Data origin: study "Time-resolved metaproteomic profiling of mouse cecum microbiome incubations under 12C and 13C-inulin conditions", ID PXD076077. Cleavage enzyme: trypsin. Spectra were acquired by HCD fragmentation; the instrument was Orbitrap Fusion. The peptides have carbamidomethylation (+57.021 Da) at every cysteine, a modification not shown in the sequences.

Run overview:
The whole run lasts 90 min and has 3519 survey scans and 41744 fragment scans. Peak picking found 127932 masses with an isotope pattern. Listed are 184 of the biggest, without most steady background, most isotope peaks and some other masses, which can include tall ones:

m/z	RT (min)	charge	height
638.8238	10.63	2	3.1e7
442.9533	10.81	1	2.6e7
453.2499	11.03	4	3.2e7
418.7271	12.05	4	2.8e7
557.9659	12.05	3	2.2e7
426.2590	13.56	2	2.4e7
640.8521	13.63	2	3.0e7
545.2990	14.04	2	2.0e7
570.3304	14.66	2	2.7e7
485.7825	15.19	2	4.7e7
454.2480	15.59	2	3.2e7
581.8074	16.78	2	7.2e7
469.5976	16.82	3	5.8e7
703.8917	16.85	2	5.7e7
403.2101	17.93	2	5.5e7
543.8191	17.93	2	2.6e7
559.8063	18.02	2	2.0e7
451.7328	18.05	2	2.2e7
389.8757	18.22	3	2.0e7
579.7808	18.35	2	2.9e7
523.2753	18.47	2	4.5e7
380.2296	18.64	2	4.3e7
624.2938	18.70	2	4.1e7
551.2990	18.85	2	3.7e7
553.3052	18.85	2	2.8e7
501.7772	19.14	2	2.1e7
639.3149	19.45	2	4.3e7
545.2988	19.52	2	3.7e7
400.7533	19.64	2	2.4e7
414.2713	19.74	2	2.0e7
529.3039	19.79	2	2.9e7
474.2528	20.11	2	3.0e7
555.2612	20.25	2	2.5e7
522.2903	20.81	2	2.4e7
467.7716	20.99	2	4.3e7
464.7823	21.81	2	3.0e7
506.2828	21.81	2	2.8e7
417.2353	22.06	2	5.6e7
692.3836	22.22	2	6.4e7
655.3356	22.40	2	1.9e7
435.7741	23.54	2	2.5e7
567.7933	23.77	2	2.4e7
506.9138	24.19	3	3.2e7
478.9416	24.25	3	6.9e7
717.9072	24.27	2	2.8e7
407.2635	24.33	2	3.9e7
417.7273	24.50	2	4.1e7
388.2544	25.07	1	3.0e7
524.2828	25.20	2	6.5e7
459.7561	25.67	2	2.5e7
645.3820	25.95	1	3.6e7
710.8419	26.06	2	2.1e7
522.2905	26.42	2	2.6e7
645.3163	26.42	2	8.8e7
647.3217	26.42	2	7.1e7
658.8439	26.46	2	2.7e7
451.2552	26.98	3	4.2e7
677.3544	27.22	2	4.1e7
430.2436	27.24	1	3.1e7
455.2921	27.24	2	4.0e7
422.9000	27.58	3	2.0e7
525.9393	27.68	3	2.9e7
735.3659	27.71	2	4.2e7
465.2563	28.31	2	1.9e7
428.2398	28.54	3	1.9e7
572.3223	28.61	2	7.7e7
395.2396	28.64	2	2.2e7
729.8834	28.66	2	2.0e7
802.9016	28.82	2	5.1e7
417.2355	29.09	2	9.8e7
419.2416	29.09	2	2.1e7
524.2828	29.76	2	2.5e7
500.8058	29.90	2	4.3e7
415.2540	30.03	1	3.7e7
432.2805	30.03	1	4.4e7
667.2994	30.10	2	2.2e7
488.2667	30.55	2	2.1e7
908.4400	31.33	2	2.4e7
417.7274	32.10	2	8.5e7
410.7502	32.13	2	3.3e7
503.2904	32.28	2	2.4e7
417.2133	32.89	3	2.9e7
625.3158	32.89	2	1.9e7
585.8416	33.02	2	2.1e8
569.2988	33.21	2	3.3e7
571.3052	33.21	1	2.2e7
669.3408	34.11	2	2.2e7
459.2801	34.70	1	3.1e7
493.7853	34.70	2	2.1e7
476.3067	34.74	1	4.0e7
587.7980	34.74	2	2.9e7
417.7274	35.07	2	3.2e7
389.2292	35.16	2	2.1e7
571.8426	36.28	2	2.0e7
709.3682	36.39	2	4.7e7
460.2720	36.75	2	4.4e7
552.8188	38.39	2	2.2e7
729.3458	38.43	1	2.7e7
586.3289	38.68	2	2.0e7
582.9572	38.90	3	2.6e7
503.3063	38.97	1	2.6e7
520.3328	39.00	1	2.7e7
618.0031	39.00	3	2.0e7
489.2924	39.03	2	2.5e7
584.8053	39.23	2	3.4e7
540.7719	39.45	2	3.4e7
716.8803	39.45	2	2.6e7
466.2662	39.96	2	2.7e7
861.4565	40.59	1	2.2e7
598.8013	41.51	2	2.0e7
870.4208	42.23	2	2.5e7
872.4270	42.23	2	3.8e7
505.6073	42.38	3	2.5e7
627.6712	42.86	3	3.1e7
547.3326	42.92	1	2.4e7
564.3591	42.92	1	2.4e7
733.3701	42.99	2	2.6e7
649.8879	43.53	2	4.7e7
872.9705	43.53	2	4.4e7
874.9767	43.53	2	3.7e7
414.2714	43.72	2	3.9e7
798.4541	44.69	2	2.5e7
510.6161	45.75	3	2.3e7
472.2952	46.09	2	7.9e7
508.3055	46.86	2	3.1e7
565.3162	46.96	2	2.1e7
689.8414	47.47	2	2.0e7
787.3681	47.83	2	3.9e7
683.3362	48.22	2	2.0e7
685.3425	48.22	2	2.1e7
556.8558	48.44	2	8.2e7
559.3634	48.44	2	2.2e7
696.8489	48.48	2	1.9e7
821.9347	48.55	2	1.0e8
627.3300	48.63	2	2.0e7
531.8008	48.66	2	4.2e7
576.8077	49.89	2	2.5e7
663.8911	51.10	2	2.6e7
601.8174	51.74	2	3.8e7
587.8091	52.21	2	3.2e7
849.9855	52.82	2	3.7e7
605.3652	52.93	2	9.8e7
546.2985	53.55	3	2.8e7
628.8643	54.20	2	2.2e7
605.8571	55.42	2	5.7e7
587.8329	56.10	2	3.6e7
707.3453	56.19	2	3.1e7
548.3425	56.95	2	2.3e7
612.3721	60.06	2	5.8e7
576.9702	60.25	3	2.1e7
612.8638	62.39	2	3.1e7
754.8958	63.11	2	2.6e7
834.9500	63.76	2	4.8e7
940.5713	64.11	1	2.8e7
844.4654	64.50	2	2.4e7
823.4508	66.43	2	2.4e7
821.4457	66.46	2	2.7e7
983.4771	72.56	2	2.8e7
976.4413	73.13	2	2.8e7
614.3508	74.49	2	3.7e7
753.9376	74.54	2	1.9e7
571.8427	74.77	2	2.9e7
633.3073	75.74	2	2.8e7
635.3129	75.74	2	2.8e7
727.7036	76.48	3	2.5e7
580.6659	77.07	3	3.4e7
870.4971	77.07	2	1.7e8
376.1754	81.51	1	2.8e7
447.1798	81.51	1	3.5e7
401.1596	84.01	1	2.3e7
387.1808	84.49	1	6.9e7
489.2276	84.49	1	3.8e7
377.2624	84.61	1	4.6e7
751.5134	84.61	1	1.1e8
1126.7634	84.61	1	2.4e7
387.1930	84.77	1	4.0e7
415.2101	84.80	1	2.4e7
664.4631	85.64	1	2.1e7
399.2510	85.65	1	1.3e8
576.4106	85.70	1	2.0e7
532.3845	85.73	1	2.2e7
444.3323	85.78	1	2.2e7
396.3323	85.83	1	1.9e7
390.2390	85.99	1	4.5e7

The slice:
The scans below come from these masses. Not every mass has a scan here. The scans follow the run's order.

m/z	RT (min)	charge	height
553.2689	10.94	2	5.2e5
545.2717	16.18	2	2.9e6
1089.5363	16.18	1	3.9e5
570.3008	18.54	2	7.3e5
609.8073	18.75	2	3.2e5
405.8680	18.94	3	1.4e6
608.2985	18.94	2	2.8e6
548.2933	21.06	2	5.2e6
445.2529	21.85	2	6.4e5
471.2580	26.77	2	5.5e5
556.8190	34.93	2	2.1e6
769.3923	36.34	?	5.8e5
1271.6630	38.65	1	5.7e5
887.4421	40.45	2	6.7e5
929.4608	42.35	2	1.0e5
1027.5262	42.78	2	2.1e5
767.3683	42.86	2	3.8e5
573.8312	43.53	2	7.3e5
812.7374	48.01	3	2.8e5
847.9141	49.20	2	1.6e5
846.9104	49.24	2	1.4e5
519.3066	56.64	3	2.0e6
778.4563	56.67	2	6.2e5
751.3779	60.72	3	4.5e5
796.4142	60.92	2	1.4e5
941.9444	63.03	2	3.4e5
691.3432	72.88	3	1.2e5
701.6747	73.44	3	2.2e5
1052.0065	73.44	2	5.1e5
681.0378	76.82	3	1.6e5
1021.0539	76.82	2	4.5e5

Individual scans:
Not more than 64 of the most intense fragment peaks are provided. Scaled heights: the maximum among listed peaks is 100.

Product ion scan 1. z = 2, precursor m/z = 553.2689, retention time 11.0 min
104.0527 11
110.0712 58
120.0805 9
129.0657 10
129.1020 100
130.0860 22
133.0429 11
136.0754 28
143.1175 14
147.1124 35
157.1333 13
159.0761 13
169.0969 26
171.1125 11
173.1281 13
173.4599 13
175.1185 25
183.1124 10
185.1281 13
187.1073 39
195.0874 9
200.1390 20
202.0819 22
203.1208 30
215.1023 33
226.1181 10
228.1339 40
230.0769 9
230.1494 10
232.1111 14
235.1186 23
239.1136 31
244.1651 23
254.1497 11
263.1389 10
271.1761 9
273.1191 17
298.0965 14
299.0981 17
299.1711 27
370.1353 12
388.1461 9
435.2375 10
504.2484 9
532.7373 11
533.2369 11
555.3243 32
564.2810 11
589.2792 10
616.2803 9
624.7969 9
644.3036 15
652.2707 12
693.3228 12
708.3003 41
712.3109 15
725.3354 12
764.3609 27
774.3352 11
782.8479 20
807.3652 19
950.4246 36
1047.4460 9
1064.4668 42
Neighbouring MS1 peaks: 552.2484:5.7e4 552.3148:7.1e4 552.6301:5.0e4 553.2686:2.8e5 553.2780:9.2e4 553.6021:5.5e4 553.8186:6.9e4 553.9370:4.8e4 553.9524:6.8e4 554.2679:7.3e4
Peaks accounted for: 147.1124 y(1) +K | 708.3003 y(6) | 807.3652 y(7) +V | 228.1339 b(3) +GGL | 299.1711 b(4) +A | 129.1020 y(1)-H2O | 130.0860 y(1)-NH3 | 644.3036 y(6)-CH4SO | 200.1390 a(3) | 271.1761 a(4) | 104.0527 imm M
Assignment: GGLAVGM[Oxidation]ENNK (confident, 99%)

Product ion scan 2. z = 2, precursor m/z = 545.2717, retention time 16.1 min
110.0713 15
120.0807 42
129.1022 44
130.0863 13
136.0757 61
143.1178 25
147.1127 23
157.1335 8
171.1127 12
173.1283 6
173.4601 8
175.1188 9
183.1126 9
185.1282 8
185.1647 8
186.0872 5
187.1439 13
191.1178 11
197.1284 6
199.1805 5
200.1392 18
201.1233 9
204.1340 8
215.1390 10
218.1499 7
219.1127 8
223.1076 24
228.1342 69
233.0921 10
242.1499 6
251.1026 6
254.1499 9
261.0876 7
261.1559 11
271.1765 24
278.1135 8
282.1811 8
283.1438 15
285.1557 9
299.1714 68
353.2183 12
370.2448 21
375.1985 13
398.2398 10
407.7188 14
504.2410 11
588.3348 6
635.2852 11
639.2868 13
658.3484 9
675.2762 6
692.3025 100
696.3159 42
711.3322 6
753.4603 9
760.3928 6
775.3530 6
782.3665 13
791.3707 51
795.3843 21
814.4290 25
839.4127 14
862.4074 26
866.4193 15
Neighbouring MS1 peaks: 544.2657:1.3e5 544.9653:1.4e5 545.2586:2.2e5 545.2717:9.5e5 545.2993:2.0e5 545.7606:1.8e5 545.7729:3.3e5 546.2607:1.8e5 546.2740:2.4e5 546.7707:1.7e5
Against scan 1, this peptide measures about 15.99 Da lighter. The peaks in common include scan 1's b(3), b(4) and y(1). Shifted by that mass: scan 1's y(6) to 692.3025, y(7) to 791.3707.
Peaks accounted for: 147.1127 y(1) +K | 261.1559 y(2) +N | 375.1985 y(3) +N | 504.2410 y(4) +E | 635.2852 y(5) +M | 692.3025 y(6) +G | 791.3707 y(7) +V | 862.4074 y(8) +A | 228.1342 b(3) +GGL | 299.1714 b(4) +A | 398.2398 b(5) +V | 129.1022 y(1)-H2O | 130.0863 y(1)-NH3 | 675.2762 y(6)-NH3 | 200.1392 a(3) | 271.1765 a(4) | 370.2448 a(5) | 242.1499 internal GLA
Assignment: GGLAVGMENNK (confident, 99%)

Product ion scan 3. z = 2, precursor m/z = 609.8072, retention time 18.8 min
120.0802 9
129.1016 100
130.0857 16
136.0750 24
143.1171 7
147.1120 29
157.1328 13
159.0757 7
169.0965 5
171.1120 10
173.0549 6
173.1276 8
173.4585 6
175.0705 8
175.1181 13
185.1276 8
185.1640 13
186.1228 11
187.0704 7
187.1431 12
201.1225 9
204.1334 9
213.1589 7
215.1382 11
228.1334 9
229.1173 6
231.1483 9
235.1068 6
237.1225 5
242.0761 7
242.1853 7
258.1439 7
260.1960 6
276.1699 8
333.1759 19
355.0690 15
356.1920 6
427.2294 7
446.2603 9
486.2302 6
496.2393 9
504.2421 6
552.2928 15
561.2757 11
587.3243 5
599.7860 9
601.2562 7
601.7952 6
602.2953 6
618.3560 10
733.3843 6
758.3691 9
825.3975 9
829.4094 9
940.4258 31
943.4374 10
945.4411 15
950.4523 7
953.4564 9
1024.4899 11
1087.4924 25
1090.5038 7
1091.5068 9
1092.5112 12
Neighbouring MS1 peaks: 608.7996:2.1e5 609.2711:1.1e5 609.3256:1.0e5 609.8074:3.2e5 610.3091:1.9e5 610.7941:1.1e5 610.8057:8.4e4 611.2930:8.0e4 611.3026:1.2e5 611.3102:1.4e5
Peaks accounted for: 147.1120 y(1) +K | 333.1759 y(3) +GE | 446.2603 y(4) +L | 1087.4924 y(9) | 276.1699 b(2) +KF | 129.1016 y(1)-H2O | 130.0857 y(1)-NH3 | 258.1439 y(2)-H2O | 599.7860 precursor-NH3^2+ | 120.0802 imm F | 136.0750 imm Y
Assignment: KFSEDYLGEK via the M+3 peak (fairly confident, 90%)

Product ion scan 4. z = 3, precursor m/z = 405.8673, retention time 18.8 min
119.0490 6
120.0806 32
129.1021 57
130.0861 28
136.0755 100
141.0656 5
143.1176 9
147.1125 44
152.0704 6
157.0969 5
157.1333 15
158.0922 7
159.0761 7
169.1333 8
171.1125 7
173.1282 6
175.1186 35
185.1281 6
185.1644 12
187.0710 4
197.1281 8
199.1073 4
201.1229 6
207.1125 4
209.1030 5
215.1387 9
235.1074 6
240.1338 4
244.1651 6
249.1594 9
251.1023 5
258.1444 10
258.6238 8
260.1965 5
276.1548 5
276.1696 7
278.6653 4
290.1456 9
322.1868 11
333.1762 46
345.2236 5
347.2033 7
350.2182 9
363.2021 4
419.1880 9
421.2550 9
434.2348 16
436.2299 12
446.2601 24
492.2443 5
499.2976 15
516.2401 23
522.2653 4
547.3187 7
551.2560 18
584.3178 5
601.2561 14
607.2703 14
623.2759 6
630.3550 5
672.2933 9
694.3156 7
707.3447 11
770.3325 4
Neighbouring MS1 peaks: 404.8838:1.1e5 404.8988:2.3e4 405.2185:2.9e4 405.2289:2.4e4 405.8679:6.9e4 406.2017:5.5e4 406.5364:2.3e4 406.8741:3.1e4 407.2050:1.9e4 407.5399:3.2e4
Peaks accounted for: 147.1125 y(1) +K | 276.1548 y(2) +E | 333.1762 y(3) +G | 446.2601 y(4) +L | 276.1696 b(2) +KF | 363.2021 b(3) +S | 492.2443 b(4) +E | 607.2703 b(5) +D | 770.3325 b(6) +Y | 129.1021 y(1)-H2O | 130.0861 y(1)-NH3 | 258.1444 y(2)-H2O | 120.0806 imm F | 136.0755 imm Y
Assignment: KFSEDYLGEK (confident, 99%)

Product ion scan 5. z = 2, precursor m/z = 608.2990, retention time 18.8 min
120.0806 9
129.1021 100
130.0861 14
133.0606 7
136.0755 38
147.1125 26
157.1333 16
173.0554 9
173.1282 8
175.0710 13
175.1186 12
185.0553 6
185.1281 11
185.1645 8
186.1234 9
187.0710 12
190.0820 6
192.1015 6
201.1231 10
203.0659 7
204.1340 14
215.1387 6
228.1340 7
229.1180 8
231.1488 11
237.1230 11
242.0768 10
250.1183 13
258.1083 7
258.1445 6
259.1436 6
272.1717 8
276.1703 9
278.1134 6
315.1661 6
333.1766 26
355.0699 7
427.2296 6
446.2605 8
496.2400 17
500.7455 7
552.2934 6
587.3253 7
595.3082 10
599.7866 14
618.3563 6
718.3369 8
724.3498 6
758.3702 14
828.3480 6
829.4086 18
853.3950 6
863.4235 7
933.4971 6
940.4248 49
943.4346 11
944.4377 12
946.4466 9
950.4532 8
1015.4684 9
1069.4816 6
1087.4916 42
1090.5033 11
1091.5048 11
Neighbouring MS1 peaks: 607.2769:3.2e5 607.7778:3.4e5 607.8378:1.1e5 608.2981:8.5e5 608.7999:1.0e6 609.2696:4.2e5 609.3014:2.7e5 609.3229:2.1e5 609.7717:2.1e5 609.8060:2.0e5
Same neutral mass as scan 4, at another charge and at about the same time. Recurring here: that scan's b(2), y(1), y(3) and y(4).
Peaks accounted for: 147.1125 y(1) +K | 333.1766 y(3) +GE | 446.2605 y(4) +L | 724.3498 y(6) +DY | 853.3950 y(7) +E | 1087.4916 y(9) +FS | 276.1703 b(2) +KF | 1069.4816 b(9) | 129.1021 y(1)-H2O | 130.0861 y(1)-NH3 | 258.1445 y(2)-H2O | 315.1661 y(3)-H2O | 259.1436 b(2)-NH3 | 599.7866 precursor-NH3^2+ | 120.0806 imm F | 136.0755 imm Y
Assignment: KFSEDYLGEK (confident, 99%)
Likely co-fragmented peptide: DSGEAYVYEGK/2 at m/z 609.27, with 203.0659 b(2) | 204.1340 y(2) | 496.2400 y(4) | 595.3082 y(5) | 758.3702 y(6) | 829.4086 y(7) | 1015.4684 y(9)

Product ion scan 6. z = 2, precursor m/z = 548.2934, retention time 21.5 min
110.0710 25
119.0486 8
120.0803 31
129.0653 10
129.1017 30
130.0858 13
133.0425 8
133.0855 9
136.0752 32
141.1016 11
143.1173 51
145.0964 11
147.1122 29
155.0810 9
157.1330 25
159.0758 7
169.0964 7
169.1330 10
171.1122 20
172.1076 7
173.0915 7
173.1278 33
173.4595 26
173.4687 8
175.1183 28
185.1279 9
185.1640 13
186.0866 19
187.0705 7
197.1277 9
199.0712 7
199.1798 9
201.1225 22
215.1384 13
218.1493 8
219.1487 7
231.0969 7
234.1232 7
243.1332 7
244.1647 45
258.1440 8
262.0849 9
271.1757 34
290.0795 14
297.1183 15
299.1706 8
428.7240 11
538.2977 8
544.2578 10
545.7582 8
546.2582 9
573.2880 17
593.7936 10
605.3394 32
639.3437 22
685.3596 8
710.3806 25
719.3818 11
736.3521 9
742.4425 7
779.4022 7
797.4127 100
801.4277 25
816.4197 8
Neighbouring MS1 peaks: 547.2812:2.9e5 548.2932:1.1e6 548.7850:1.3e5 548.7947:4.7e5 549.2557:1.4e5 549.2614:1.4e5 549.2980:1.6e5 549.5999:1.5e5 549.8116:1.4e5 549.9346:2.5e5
Peaks accounted for: 175.1183 y(1) +R | 538.2977 y(4) +YTV | 639.3437 y(5) +T | 710.3806 y(6) +A | 797.4127 y(7) +S | 129.0653 b(2) +GA | 186.0866 b(3) +G | 299.1706 b(4) +I | 779.4022 y(7)-H2O | 271.1757 a(4) | 258.1440 internal GIS | 136.0752 imm Y
Assignment: GAGISATYTVR (confident, 99%)

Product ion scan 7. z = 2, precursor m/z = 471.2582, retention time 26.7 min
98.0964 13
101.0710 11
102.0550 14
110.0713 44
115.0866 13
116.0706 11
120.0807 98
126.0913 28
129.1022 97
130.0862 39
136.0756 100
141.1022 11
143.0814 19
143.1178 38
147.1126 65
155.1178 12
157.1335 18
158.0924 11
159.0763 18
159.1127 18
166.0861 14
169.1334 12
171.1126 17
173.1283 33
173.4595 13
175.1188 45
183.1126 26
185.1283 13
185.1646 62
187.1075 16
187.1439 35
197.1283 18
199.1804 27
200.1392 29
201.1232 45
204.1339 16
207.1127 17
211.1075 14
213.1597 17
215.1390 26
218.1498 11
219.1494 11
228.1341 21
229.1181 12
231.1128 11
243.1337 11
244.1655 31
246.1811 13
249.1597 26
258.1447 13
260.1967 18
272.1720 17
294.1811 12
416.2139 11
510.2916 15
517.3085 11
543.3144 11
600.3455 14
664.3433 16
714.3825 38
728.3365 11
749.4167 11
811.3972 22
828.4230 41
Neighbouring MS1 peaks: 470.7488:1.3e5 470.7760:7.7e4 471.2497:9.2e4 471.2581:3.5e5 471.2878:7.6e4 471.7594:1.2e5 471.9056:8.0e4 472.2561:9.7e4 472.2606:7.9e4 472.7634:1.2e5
Peaks accounted for: 147.1126 y(1) +K | 246.1811 y(2) +V | 510.2916 y(4) +TY | 714.3825 y(6) +GF | 828.4230 y(7) +N | 228.1341 b(2) +IN | 129.1022 y(1)-H2O | 130.0862 y(1)-NH3 | 811.3972 y(7)-NH3 | 211.1075 b(2)-NH3 | 200.1392 a(2) | 120.0807 imm F | 136.0756 imm Y
Assignment: INGFTYVK (fairly confident, 95%)

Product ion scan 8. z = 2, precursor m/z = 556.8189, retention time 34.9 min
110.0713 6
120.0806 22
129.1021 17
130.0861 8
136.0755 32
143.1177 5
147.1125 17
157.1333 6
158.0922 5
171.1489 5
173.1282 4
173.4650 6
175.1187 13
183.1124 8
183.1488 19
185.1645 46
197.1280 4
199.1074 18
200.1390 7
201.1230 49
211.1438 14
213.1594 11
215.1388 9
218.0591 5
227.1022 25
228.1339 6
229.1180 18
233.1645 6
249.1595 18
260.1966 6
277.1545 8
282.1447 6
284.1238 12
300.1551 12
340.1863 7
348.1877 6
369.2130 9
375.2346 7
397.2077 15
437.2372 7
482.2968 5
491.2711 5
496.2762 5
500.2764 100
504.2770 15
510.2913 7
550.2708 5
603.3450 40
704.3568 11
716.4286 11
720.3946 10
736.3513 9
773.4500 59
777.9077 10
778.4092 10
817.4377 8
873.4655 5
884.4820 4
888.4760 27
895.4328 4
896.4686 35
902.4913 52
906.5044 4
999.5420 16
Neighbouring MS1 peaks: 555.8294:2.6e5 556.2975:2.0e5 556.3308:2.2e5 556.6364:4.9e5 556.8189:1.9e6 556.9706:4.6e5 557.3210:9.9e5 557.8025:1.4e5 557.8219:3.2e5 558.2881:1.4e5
Peaks accounted for: 175.1187 y(1) +R | 375.2346 y(3) +TV | 504.2770 y(4) +E | 603.3450 y(5) +V | 716.4286 y(6) +I | 773.4500 y(7) +G | 902.4913 y(8) +E | 999.5420 y(9) +P | 500.2764 y(9)^2+ | 211.1438 b(2) +LP | 340.1863 b(3) +E | 397.2077 b(4) +G | 510.2913 b(5) +I | 158.0922 y(1)-NH3 | 884.4820 y(8)-H2O | 491.2711 y(9)-H2O^2+ | 720.3946 b(7)-H2O | 183.1488 a(2) | 369.2130 a(4) | 482.2968 a(5) | 173.1282 internal TV-CO | 183.1124 internal TV-H2O | 185.1645 internal IV-CO | 199.1074 internal PE-CO | 201.1230 internal TV | 213.1594 internal IV | 227.1022 internal PE | 229.1180 internal VE | 282.1447 internal EGI-H2O | 284.1238 internal PEG | 300.1551 internal EGI | 496.2762 internal PEGIV
Assignment: LPEGIVETVR (confident, 99%)

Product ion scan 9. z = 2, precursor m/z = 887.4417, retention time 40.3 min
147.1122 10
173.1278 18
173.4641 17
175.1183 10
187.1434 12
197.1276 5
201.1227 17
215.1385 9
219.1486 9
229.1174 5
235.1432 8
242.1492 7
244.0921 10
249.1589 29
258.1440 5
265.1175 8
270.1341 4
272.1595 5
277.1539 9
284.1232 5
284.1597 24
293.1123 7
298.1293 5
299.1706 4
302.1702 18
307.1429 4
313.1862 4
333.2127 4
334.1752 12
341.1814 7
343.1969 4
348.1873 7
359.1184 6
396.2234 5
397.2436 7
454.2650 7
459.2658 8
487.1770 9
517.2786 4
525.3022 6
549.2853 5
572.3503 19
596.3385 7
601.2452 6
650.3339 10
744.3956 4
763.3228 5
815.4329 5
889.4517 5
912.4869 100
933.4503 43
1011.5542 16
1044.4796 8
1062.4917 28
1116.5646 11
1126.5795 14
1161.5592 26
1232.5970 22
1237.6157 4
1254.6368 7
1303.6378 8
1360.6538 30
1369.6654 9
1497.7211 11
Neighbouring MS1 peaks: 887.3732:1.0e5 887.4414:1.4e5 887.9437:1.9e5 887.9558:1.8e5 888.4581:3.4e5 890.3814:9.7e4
Peaks accounted for: 175.1183 y(1) +R | 459.2658 y(5) | 572.3503 y(6) +I | 744.3956 y(8) +GD | 815.4329 y(9) +A | 912.4869 y(10) +P | 1011.5542 y(11) +V | 1126.5795 y(12) +D | 277.1539 b(2) +YI | 334.1752 b(3) +G | 249.1589 a(2) | 244.0921 internal AGD
Assignment: YIGPDTDVPAGDIGVGAR via the M+1 peak (confident, 99%)

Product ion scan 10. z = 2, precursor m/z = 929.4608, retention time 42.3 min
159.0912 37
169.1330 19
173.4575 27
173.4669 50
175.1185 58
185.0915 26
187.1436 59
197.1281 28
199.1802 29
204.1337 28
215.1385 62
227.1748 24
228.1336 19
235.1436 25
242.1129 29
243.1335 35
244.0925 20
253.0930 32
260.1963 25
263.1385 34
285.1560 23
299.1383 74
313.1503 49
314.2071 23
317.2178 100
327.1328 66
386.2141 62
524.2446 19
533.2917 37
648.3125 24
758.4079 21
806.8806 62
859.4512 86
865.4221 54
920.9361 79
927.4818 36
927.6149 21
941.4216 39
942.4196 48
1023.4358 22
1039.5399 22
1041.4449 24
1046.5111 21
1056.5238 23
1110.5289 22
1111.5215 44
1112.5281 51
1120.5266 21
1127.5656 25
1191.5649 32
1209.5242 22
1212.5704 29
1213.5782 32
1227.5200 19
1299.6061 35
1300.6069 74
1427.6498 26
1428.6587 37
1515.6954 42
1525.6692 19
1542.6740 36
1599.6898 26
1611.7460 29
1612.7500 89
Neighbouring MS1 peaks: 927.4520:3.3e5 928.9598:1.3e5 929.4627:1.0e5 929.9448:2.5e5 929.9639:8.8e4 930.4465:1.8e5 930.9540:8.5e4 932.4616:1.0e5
Peaks accounted for: 175.1185 y(1) +R | 386.2141 y(3) +PN | 253.0930 b(2) +HD | 524.2446 b(5) +VTA
Assignment: HDVTAVVQTIEYDPNR via the M+1 peak (doubtful, 35%) or SPALDSCPQRRGVCVR (doubtful, 10%)
More than one peptide fits the precursor and some of the fragments.

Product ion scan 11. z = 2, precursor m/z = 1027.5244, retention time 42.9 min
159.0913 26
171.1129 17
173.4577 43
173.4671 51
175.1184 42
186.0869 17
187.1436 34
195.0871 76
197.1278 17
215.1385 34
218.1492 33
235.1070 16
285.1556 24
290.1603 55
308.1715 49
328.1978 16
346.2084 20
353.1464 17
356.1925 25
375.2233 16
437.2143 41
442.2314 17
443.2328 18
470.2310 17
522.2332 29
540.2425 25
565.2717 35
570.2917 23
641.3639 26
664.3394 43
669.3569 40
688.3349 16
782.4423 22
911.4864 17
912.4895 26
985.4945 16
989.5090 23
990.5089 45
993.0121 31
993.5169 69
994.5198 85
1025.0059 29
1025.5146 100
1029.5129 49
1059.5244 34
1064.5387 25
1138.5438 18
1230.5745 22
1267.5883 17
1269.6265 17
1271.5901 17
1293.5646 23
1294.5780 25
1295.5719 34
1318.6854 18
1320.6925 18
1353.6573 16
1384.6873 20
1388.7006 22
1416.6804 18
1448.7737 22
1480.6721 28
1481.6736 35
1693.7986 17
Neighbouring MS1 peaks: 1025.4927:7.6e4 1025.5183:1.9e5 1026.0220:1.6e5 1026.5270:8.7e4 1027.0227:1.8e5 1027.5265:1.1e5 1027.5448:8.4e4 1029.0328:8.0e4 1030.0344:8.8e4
Peaks accounted for: none made
Assignment: unassigned

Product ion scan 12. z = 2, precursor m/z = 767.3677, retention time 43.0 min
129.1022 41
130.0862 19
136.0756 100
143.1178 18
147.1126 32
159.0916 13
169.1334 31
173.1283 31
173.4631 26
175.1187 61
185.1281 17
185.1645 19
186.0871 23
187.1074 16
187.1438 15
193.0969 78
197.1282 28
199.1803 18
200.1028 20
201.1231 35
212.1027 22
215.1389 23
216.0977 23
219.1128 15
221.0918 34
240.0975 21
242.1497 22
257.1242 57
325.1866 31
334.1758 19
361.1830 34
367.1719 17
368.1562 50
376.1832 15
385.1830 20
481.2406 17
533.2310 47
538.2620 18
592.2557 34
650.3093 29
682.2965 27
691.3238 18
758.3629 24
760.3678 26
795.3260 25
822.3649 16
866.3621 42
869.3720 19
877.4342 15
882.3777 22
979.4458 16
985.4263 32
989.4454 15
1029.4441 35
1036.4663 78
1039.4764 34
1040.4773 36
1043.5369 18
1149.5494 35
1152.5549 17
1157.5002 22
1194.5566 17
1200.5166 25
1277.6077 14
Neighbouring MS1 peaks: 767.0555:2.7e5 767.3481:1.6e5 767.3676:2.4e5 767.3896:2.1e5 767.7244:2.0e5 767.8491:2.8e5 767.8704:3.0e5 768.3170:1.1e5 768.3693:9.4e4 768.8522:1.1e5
Peaks accounted for: 175.1187 y(1) +R | 361.1830 y(3) +AD | 533.2310 y(5) +GD | 795.3260 y(7) +FD | 866.3621 y(8) +A | 979.4458 y(9) +L | 1036.4663 y(10) +G | 1149.5494 y(11) +L | 1277.6077 y(12) +Q | 186.0871 b(2) +QG | 257.1242 b(3) +A | 385.1830 b(4) +Q | 240.0975 b(3)-NH3 | 367.1719 b(4)-H2O | 368.1562 b(4)-NH3 | 481.2406 b(5)-NH3 | 538.2620 b(6)-NH3 | 758.3629 precursor-H2O^2+ | 242.1497 internal GLA
Assignment: QGAQLGLAFDGDADR (confident, 99%)

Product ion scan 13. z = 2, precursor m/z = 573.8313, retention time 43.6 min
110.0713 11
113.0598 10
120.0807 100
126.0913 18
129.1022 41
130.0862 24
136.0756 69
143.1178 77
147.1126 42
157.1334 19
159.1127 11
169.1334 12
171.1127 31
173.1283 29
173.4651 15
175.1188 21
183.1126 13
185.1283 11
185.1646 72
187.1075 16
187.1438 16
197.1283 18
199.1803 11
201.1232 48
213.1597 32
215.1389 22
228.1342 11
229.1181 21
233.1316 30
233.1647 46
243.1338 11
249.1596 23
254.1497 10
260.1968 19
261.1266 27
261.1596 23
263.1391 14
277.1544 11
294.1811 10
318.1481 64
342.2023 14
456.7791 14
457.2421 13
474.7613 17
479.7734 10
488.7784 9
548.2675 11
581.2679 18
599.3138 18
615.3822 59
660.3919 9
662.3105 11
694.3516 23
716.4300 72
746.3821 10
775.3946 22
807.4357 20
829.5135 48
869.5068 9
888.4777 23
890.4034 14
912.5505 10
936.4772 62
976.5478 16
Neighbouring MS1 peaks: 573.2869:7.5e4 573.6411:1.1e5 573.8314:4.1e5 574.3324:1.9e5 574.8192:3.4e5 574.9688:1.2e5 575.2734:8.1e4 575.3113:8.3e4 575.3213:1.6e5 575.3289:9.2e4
Peaks accounted for: 147.1126 y(1) +K | 260.1968 y(2) +L | 615.3822 y(7) | 716.4300 y(8) +T | 829.5135 y(9) +L | 976.5478 y(10) +M[Oxidation] | 488.7784 y(10)^2+ | 171.1127 b(2) +GI | 318.1481 b(3) +M[Oxidation] | 129.1022 y(1)-H2O | 130.0862 y(1)-NH3 | 912.5505 y(10)-CH4SO | 456.7791 y(10)-CH4SO^2+ | 479.7734 y(10)-H2O^2+ | 254.1497 b(3)-CH4SO | 143.1178 a(2)
Assignment: GIM[Oxidation]LTGGGALLK (confident, 99%)

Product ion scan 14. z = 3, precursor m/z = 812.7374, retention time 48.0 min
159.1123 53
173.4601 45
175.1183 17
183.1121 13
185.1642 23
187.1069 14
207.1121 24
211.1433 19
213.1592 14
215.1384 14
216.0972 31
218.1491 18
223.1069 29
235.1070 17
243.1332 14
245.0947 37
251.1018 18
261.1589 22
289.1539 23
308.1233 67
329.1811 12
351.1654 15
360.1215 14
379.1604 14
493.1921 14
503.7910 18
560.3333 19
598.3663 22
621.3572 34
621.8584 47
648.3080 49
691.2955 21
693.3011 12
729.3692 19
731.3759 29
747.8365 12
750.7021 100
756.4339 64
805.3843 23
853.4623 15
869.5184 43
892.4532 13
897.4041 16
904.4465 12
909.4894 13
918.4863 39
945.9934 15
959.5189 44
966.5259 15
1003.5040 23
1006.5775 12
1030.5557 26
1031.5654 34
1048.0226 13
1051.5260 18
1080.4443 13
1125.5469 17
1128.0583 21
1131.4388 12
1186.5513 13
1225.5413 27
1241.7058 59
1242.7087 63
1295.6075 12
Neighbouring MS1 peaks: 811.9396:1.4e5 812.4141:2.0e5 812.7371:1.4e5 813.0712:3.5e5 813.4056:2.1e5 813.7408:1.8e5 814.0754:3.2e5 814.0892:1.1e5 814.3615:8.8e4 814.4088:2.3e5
Peaks accounted for: 175.1183 y(1) +R | 598.3663 y(6) | 756.4339 y(8) +GT | 869.5184 y(9) +I | 1006.5775 y(10) +H | 503.7910 y(10)^2+ | 560.3333 y(11)^2+ +I | 945.9934 y(18)^2+ | 1003.5040 y(19)^2+ +D | 1125.5469 y(21)^2+ +PM[Oxidation] | 750.7021 y(21)^3+ | 187.1069 b(2) +SV | 159.1123 a(2)
Assignment: SVPM[Oxidation]DGEYGLHDIHIGTPAVVGR (tentative, 45%) or SVPM[Oxidation]DGEYGLHDLHIGTPAVVGR (tentative, 45%)
These differ only by I and L, which have the same mass.

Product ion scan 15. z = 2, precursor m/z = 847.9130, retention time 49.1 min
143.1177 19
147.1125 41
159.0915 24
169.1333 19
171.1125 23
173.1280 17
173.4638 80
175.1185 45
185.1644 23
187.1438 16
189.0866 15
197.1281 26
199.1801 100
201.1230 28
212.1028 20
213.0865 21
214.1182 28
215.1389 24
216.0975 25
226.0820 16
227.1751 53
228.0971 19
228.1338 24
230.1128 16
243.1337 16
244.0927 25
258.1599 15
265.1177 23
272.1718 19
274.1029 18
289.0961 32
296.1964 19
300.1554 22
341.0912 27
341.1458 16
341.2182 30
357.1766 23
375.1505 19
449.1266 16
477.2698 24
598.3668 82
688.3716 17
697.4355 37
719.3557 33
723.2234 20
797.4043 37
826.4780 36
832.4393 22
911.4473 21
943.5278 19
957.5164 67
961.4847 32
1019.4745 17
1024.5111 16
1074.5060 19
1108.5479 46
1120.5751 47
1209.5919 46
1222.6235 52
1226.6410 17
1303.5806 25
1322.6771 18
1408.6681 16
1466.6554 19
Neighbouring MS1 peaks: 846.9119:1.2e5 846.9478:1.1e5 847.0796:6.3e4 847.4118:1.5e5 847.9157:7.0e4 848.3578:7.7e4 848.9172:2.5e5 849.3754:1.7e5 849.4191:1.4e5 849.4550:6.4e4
Peaks accounted for: 175.1185 y(1) +R | 272.1718 y(2) +P | 797.4043 y(6) | 911.4473 y(7) +N | 1074.5060 y(8) +Y | 1303.5806 y(11) +GGD | 1466.6554 y(12) +Y | 227.1751 b(2) +IL | 199.1801 a(2) | 159.0915 imm W
Assignment: ILYGGDYNPNQWPR via the M+2 peak (confident, 99%)

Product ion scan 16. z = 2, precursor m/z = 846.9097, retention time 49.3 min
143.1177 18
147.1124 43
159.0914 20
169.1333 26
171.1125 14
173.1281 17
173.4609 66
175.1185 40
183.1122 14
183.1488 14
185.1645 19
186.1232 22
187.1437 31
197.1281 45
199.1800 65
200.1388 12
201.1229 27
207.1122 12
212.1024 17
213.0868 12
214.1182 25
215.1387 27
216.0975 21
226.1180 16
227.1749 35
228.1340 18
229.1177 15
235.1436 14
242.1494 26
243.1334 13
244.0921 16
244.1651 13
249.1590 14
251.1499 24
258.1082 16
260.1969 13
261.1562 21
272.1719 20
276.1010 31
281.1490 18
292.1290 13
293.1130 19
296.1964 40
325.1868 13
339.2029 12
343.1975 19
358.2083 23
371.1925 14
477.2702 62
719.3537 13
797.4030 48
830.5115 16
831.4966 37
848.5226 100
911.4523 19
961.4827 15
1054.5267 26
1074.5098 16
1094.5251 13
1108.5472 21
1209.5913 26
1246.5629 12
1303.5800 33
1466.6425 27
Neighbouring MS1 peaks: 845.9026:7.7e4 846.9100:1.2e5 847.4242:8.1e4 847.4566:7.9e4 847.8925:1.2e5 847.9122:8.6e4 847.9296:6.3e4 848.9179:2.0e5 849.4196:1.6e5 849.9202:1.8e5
Peaks accounted for: 175.1185 y(1) +R | 272.1719 y(2) +P | 797.4030 y(6) | 911.4523 y(7) +N | 1074.5098 y(8) +Y | 1246.5629 y(10) +GD | 1303.5800 y(11) +G | 1466.6425 y(12) +Y | 227.1749 b(2) +IL | 199.1800 a(2) | 159.0914 imm W
Assignment: ILYGGDYNPNQWPR (confident, 99%)

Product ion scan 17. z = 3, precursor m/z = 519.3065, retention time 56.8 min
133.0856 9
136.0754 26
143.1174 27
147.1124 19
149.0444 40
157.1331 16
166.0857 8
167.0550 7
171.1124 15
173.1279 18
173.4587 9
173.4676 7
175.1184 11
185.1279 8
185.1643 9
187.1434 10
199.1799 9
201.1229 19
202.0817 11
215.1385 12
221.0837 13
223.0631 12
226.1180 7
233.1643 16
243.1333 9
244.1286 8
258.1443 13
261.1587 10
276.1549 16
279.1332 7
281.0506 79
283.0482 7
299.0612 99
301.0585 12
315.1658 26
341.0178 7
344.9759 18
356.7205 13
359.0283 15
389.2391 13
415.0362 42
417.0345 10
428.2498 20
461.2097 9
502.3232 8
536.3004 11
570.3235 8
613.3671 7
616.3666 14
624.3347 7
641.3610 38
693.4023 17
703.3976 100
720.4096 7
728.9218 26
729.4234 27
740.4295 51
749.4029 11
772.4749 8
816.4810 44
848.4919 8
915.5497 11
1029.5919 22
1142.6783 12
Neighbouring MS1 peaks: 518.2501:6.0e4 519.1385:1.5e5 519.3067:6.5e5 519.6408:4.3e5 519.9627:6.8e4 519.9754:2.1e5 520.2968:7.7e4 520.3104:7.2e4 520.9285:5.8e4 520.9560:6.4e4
Peaks accounted for: 147.1124 y(1) +K | 276.1549 y(2) +E | 389.2391 y(3) +L | 502.3232 y(4) +L | 616.3666 y(5) +N | 703.3976 y(6) +S | 816.4810 y(7) +I | 915.5497 y(8) +V | 1029.5919 y(9) +N | 1142.6783 y(10) +L | 693.4023 y(12)^2+ +DK | 728.9218 y(13)^2+ +A | 171.1124 b(2) +VA | 641.3610 b(6) | 740.4295 b(7) +V | 720.4096 y(13)-NH3^2+ | 624.3347 b(6)-NH3 | 143.1174 a(2) | 258.1443 a(3) | 613.3671 a(6) | 315.1658 internal ADK | 428.2498 internal ADKL | 729.4234 y(13)^2+ iso1
Assignment: VADKLNVISNLLEK (confident, 99%)

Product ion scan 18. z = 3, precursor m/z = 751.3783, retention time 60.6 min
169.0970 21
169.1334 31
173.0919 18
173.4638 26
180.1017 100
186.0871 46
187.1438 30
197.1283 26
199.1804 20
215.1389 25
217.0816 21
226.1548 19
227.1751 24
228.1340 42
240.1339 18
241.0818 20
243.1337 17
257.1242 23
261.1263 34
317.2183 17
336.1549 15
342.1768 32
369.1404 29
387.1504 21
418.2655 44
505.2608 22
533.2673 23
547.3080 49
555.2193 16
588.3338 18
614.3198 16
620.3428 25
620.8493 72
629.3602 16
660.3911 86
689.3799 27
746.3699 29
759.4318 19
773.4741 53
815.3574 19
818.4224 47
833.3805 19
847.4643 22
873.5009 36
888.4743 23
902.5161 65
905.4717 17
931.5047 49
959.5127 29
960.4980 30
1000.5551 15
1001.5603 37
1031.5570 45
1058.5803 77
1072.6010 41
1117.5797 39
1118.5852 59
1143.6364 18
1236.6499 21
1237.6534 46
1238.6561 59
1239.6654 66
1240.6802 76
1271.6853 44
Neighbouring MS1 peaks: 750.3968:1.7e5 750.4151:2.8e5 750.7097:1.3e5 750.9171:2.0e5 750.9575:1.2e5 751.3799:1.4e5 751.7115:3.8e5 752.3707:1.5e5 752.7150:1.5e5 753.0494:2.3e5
Peaks accounted for: 317.2183 y(3) +GIK | 418.2655 y(4) +T | 547.3080 y(5) +E | 660.3911 y(6) +L | 773.4741 y(7) +I | 902.5161 y(8) +E | 1031.5570 y(9) +E | 1118.5852 y(10) +S | 815.3574 b(7)-H2O | 173.0919 a(2) | 746.3699 internal PKYDEL
Assignment: EAPKYDELSTSEEILETGIK (fairly confident, 90%)

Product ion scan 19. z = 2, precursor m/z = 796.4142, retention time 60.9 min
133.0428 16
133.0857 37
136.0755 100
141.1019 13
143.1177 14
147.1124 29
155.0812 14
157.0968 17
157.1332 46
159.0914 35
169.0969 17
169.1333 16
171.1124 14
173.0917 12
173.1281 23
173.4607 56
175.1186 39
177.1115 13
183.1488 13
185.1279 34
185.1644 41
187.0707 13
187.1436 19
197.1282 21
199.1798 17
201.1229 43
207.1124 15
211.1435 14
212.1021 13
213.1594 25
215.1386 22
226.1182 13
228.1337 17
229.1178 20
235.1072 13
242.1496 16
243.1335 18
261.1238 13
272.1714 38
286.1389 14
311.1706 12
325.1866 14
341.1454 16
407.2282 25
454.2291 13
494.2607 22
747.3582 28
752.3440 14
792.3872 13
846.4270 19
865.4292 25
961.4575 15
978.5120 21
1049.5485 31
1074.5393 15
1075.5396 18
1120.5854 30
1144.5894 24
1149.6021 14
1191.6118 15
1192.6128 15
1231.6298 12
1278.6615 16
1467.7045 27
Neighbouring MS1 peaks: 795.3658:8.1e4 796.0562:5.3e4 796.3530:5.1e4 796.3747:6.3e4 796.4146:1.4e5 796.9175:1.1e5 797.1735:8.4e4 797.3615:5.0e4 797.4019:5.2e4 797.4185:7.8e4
Peaks accounted for: 147.1124 y(1) +K | 407.2282 y(3) +PY | 494.2607 y(4) +S | 752.3440 y(6) +EE | 865.4292 y(7) +L | 978.5120 y(8) +L | 1049.5485 y(9) +A | 1120.5854 y(10) +A | 1191.6118 y(11) +A | 1278.6615 y(12) +S | 185.1279 b(2) +AL | 454.2291 b(5)-H2O | 157.1332 a(2) | 136.0755 imm Y | 1192.6128 y(11) iso1
Assignment: ALESAAALLEESPYK (confident, 99%)

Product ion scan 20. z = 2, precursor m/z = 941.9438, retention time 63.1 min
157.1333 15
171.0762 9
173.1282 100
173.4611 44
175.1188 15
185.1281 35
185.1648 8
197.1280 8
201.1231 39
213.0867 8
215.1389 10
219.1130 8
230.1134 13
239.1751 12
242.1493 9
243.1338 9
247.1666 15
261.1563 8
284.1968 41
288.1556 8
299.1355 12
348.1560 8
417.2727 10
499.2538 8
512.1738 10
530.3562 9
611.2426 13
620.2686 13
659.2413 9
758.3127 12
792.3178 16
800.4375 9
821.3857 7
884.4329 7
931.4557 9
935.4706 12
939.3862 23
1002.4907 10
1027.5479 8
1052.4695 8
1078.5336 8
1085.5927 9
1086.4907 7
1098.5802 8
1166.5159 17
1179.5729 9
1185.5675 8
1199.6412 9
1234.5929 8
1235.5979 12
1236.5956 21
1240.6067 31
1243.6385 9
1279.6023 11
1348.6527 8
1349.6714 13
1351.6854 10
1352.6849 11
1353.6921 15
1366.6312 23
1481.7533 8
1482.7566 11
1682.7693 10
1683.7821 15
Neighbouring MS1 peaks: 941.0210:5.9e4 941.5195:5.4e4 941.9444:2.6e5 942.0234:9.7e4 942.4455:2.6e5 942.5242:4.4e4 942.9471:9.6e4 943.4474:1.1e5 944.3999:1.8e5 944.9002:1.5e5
Peaks accounted for: 620.2686 y(5) | 792.3178 y(7) +GD | 939.3862 y(8) +F | 1052.4695 y(9) +I | 1166.5159 y(10) +N | 1279.6023 y(11) +L | 1366.6312 y(12) +S | 1682.7693 y(15) +STQ | 201.1231 b(2) +TV | 288.1556 b(3) +S | 499.2538 b(5)-H2O | 173.1282 a(2) | 1683.7821 y(15) iso1
Assignment: TVSTQSLNIFGDHSDVY (confident, 99%)

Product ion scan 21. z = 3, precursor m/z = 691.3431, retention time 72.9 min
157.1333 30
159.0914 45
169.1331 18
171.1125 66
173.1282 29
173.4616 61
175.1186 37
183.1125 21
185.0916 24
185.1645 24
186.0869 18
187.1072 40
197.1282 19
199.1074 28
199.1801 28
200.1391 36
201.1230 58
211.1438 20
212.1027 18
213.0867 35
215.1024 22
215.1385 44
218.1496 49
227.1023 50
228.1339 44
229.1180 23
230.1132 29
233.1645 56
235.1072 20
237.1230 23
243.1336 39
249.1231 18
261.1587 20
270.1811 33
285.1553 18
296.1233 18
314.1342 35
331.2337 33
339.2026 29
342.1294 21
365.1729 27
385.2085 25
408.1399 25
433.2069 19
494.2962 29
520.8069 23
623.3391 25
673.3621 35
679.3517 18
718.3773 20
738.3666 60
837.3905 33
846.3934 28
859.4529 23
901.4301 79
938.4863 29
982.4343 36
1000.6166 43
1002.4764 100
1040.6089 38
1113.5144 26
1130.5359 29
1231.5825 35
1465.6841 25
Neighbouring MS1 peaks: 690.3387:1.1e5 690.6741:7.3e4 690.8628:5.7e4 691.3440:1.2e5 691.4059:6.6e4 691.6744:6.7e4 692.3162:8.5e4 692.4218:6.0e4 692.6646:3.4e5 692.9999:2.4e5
Peaks accounted for: 331.2337 y(3) +ALK | 982.4343 y(8) | 261.1587 b(2) +FL | 433.2069 b(4) +GD | 718.3773 b(7) +SVV | 233.1645 a(2)
Assignment: FLGDSVVLANADDYEEALK via the M+3 peak (leaning, 65%)

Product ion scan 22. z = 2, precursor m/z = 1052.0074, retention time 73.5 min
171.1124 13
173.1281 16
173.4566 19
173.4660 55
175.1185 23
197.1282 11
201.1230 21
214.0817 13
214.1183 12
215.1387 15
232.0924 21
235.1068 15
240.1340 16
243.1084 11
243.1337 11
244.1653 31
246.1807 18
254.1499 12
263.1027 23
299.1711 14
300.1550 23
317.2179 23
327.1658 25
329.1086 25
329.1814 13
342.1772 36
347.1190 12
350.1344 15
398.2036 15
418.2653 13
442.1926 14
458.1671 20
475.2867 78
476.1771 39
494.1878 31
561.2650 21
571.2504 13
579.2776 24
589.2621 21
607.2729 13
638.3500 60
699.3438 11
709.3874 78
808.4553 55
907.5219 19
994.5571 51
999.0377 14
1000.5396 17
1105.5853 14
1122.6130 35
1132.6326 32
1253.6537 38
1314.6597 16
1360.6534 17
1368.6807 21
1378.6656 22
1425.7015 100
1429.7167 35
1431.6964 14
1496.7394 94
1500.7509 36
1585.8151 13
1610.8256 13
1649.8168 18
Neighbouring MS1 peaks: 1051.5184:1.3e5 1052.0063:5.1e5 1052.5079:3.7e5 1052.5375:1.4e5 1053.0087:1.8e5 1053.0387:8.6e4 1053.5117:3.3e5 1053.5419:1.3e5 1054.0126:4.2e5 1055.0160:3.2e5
Peaks accounted for: 246.1807 y(2) +VK | 317.2179 y(3) +A | 418.2653 y(4) +T | 475.2867 y(5) +G | 638.3500 y(6) +Y | 709.3874 y(7) +A | 808.4553 y(8) +V | 907.5219 y(9) +V | 994.5571 y(10) +S | 1122.6130 y(11) +Q | 1253.6537 y(12) +M | 1368.6807 y(13) +D | 1425.7015 y(14) +G | 1496.7394 y(15) +A | 263.1027 b(2) +FD | 350.1344 b(3) +S | 494.1878 b(5) +GS | 607.2729 b(6) +I | 1105.5853 y(11)-NH3 | 476.1771 b(5)-H2O | 589.2621 b(6)-H2O | 235.1068 a(2) | 579.2776 a(6) | 171.1124 internal VA | 173.1281 internal SI-CO | 201.1230 internal SI | 214.0817 internal SGS-H2O | 232.0924 internal SGS | 329.1814 internal GSIA | 347.1190 internal DSGS
Assignment: FDSGSIAGDMQSVVAYGTAVK (confident, 99%)

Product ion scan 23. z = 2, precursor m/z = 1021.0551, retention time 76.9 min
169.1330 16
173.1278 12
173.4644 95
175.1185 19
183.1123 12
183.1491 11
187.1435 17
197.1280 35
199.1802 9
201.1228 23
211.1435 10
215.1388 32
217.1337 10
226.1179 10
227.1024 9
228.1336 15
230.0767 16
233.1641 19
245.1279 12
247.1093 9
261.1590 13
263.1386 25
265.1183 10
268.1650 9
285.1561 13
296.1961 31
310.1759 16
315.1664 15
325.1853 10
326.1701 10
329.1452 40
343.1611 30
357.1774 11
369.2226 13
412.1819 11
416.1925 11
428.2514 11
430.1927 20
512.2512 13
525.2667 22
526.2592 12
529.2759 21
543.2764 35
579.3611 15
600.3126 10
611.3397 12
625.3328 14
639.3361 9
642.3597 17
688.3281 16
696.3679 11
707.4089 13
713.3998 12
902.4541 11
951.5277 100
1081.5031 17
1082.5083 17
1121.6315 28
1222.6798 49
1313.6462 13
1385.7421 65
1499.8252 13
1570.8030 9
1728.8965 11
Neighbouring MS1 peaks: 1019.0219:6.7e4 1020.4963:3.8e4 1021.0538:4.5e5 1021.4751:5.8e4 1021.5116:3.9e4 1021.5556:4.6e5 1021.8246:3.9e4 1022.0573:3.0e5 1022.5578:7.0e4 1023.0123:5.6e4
Peaks accounted for: 310.1759 y(2) +YK | 707.4089 y(6) | 951.5277 y(8) +PF | 1121.6315 y(10) +VA | 1222.6798 y(11) +T | 1385.7421 y(12) +Y | 215.1388 b(2) +LT | 428.2514 b(4) +VN | 543.2764 b(5) +D | 197.1280 b(2)-H2O | 296.1961 b(3)-H2O | 525.2667 b(5)-H2O | 639.3361 b(6)-NH3 | 902.4541 b(8)-H2O | 187.1435 a(2) | 268.1650 internal VAP | 285.1561 internal GNL | 315.1664 internal TVN | 329.1452 internal VND | 343.1611 internal NDI | 416.1925 internal PFGN | 430.1927 internal TVND | 529.2759 internal PFGNL | 642.3597 internal PFGNLI
Assignment: LTVNDIYTVAPFGNLIYK (confident, 99%)

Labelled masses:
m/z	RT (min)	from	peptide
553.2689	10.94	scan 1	GGLAVGM[Oxidation]ENNK
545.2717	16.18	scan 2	GGLAVGMENNK
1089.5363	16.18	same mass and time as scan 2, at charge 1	GGLAVGMENNK
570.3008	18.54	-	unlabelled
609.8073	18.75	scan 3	KFSEDYLGEK via the M+3 peak
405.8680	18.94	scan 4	KFSEDYLGEK
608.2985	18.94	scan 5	KFSEDYLGEK
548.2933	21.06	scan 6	GAGISATYTVR
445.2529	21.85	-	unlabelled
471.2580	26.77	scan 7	INGFTYVK
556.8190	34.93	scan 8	LPEGIVETVR
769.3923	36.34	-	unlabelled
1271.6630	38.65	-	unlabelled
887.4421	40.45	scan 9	YIGPDTDVPAGDIGVGAR via the M+1 peak
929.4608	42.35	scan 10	HDVTAVVQTIEYDPNR via the M+1 peak (only a guess)
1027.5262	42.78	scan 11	unlabelled
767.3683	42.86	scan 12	QGAQLGLAFDGDADR
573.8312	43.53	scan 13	GIM[Oxidation]LTGGGALLK
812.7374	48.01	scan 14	SVPM[Oxidation]DGEYGLHDIHIGTPAVVGR (I or L uncertain)
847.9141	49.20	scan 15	ILYGGDYNPNQWPR via the M+2 peak
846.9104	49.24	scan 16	ILYGGDYNPNQWPR
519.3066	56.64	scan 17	VADKLNVISNLLEK
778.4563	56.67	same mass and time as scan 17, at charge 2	VADKLNVISNLLEK
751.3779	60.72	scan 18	EAPKYDELSTSEEILETGIK
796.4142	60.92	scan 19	ALESAAALLEESPYK
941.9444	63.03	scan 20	TVSTQSLNIFGDHSDVY
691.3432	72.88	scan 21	FLGDSVVLANADDYEEALK via the M+3 peak (uncertain)
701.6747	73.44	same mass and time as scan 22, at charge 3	FDSGSIAGDMQSVVAYGTAVK
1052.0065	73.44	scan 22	FDSGSIAGDMQSVVAYGTAVK
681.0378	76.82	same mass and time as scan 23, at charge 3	LTVNDIYTVAPFGNLIYK
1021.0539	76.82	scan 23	LTVNDIYTVAPFGNLIYK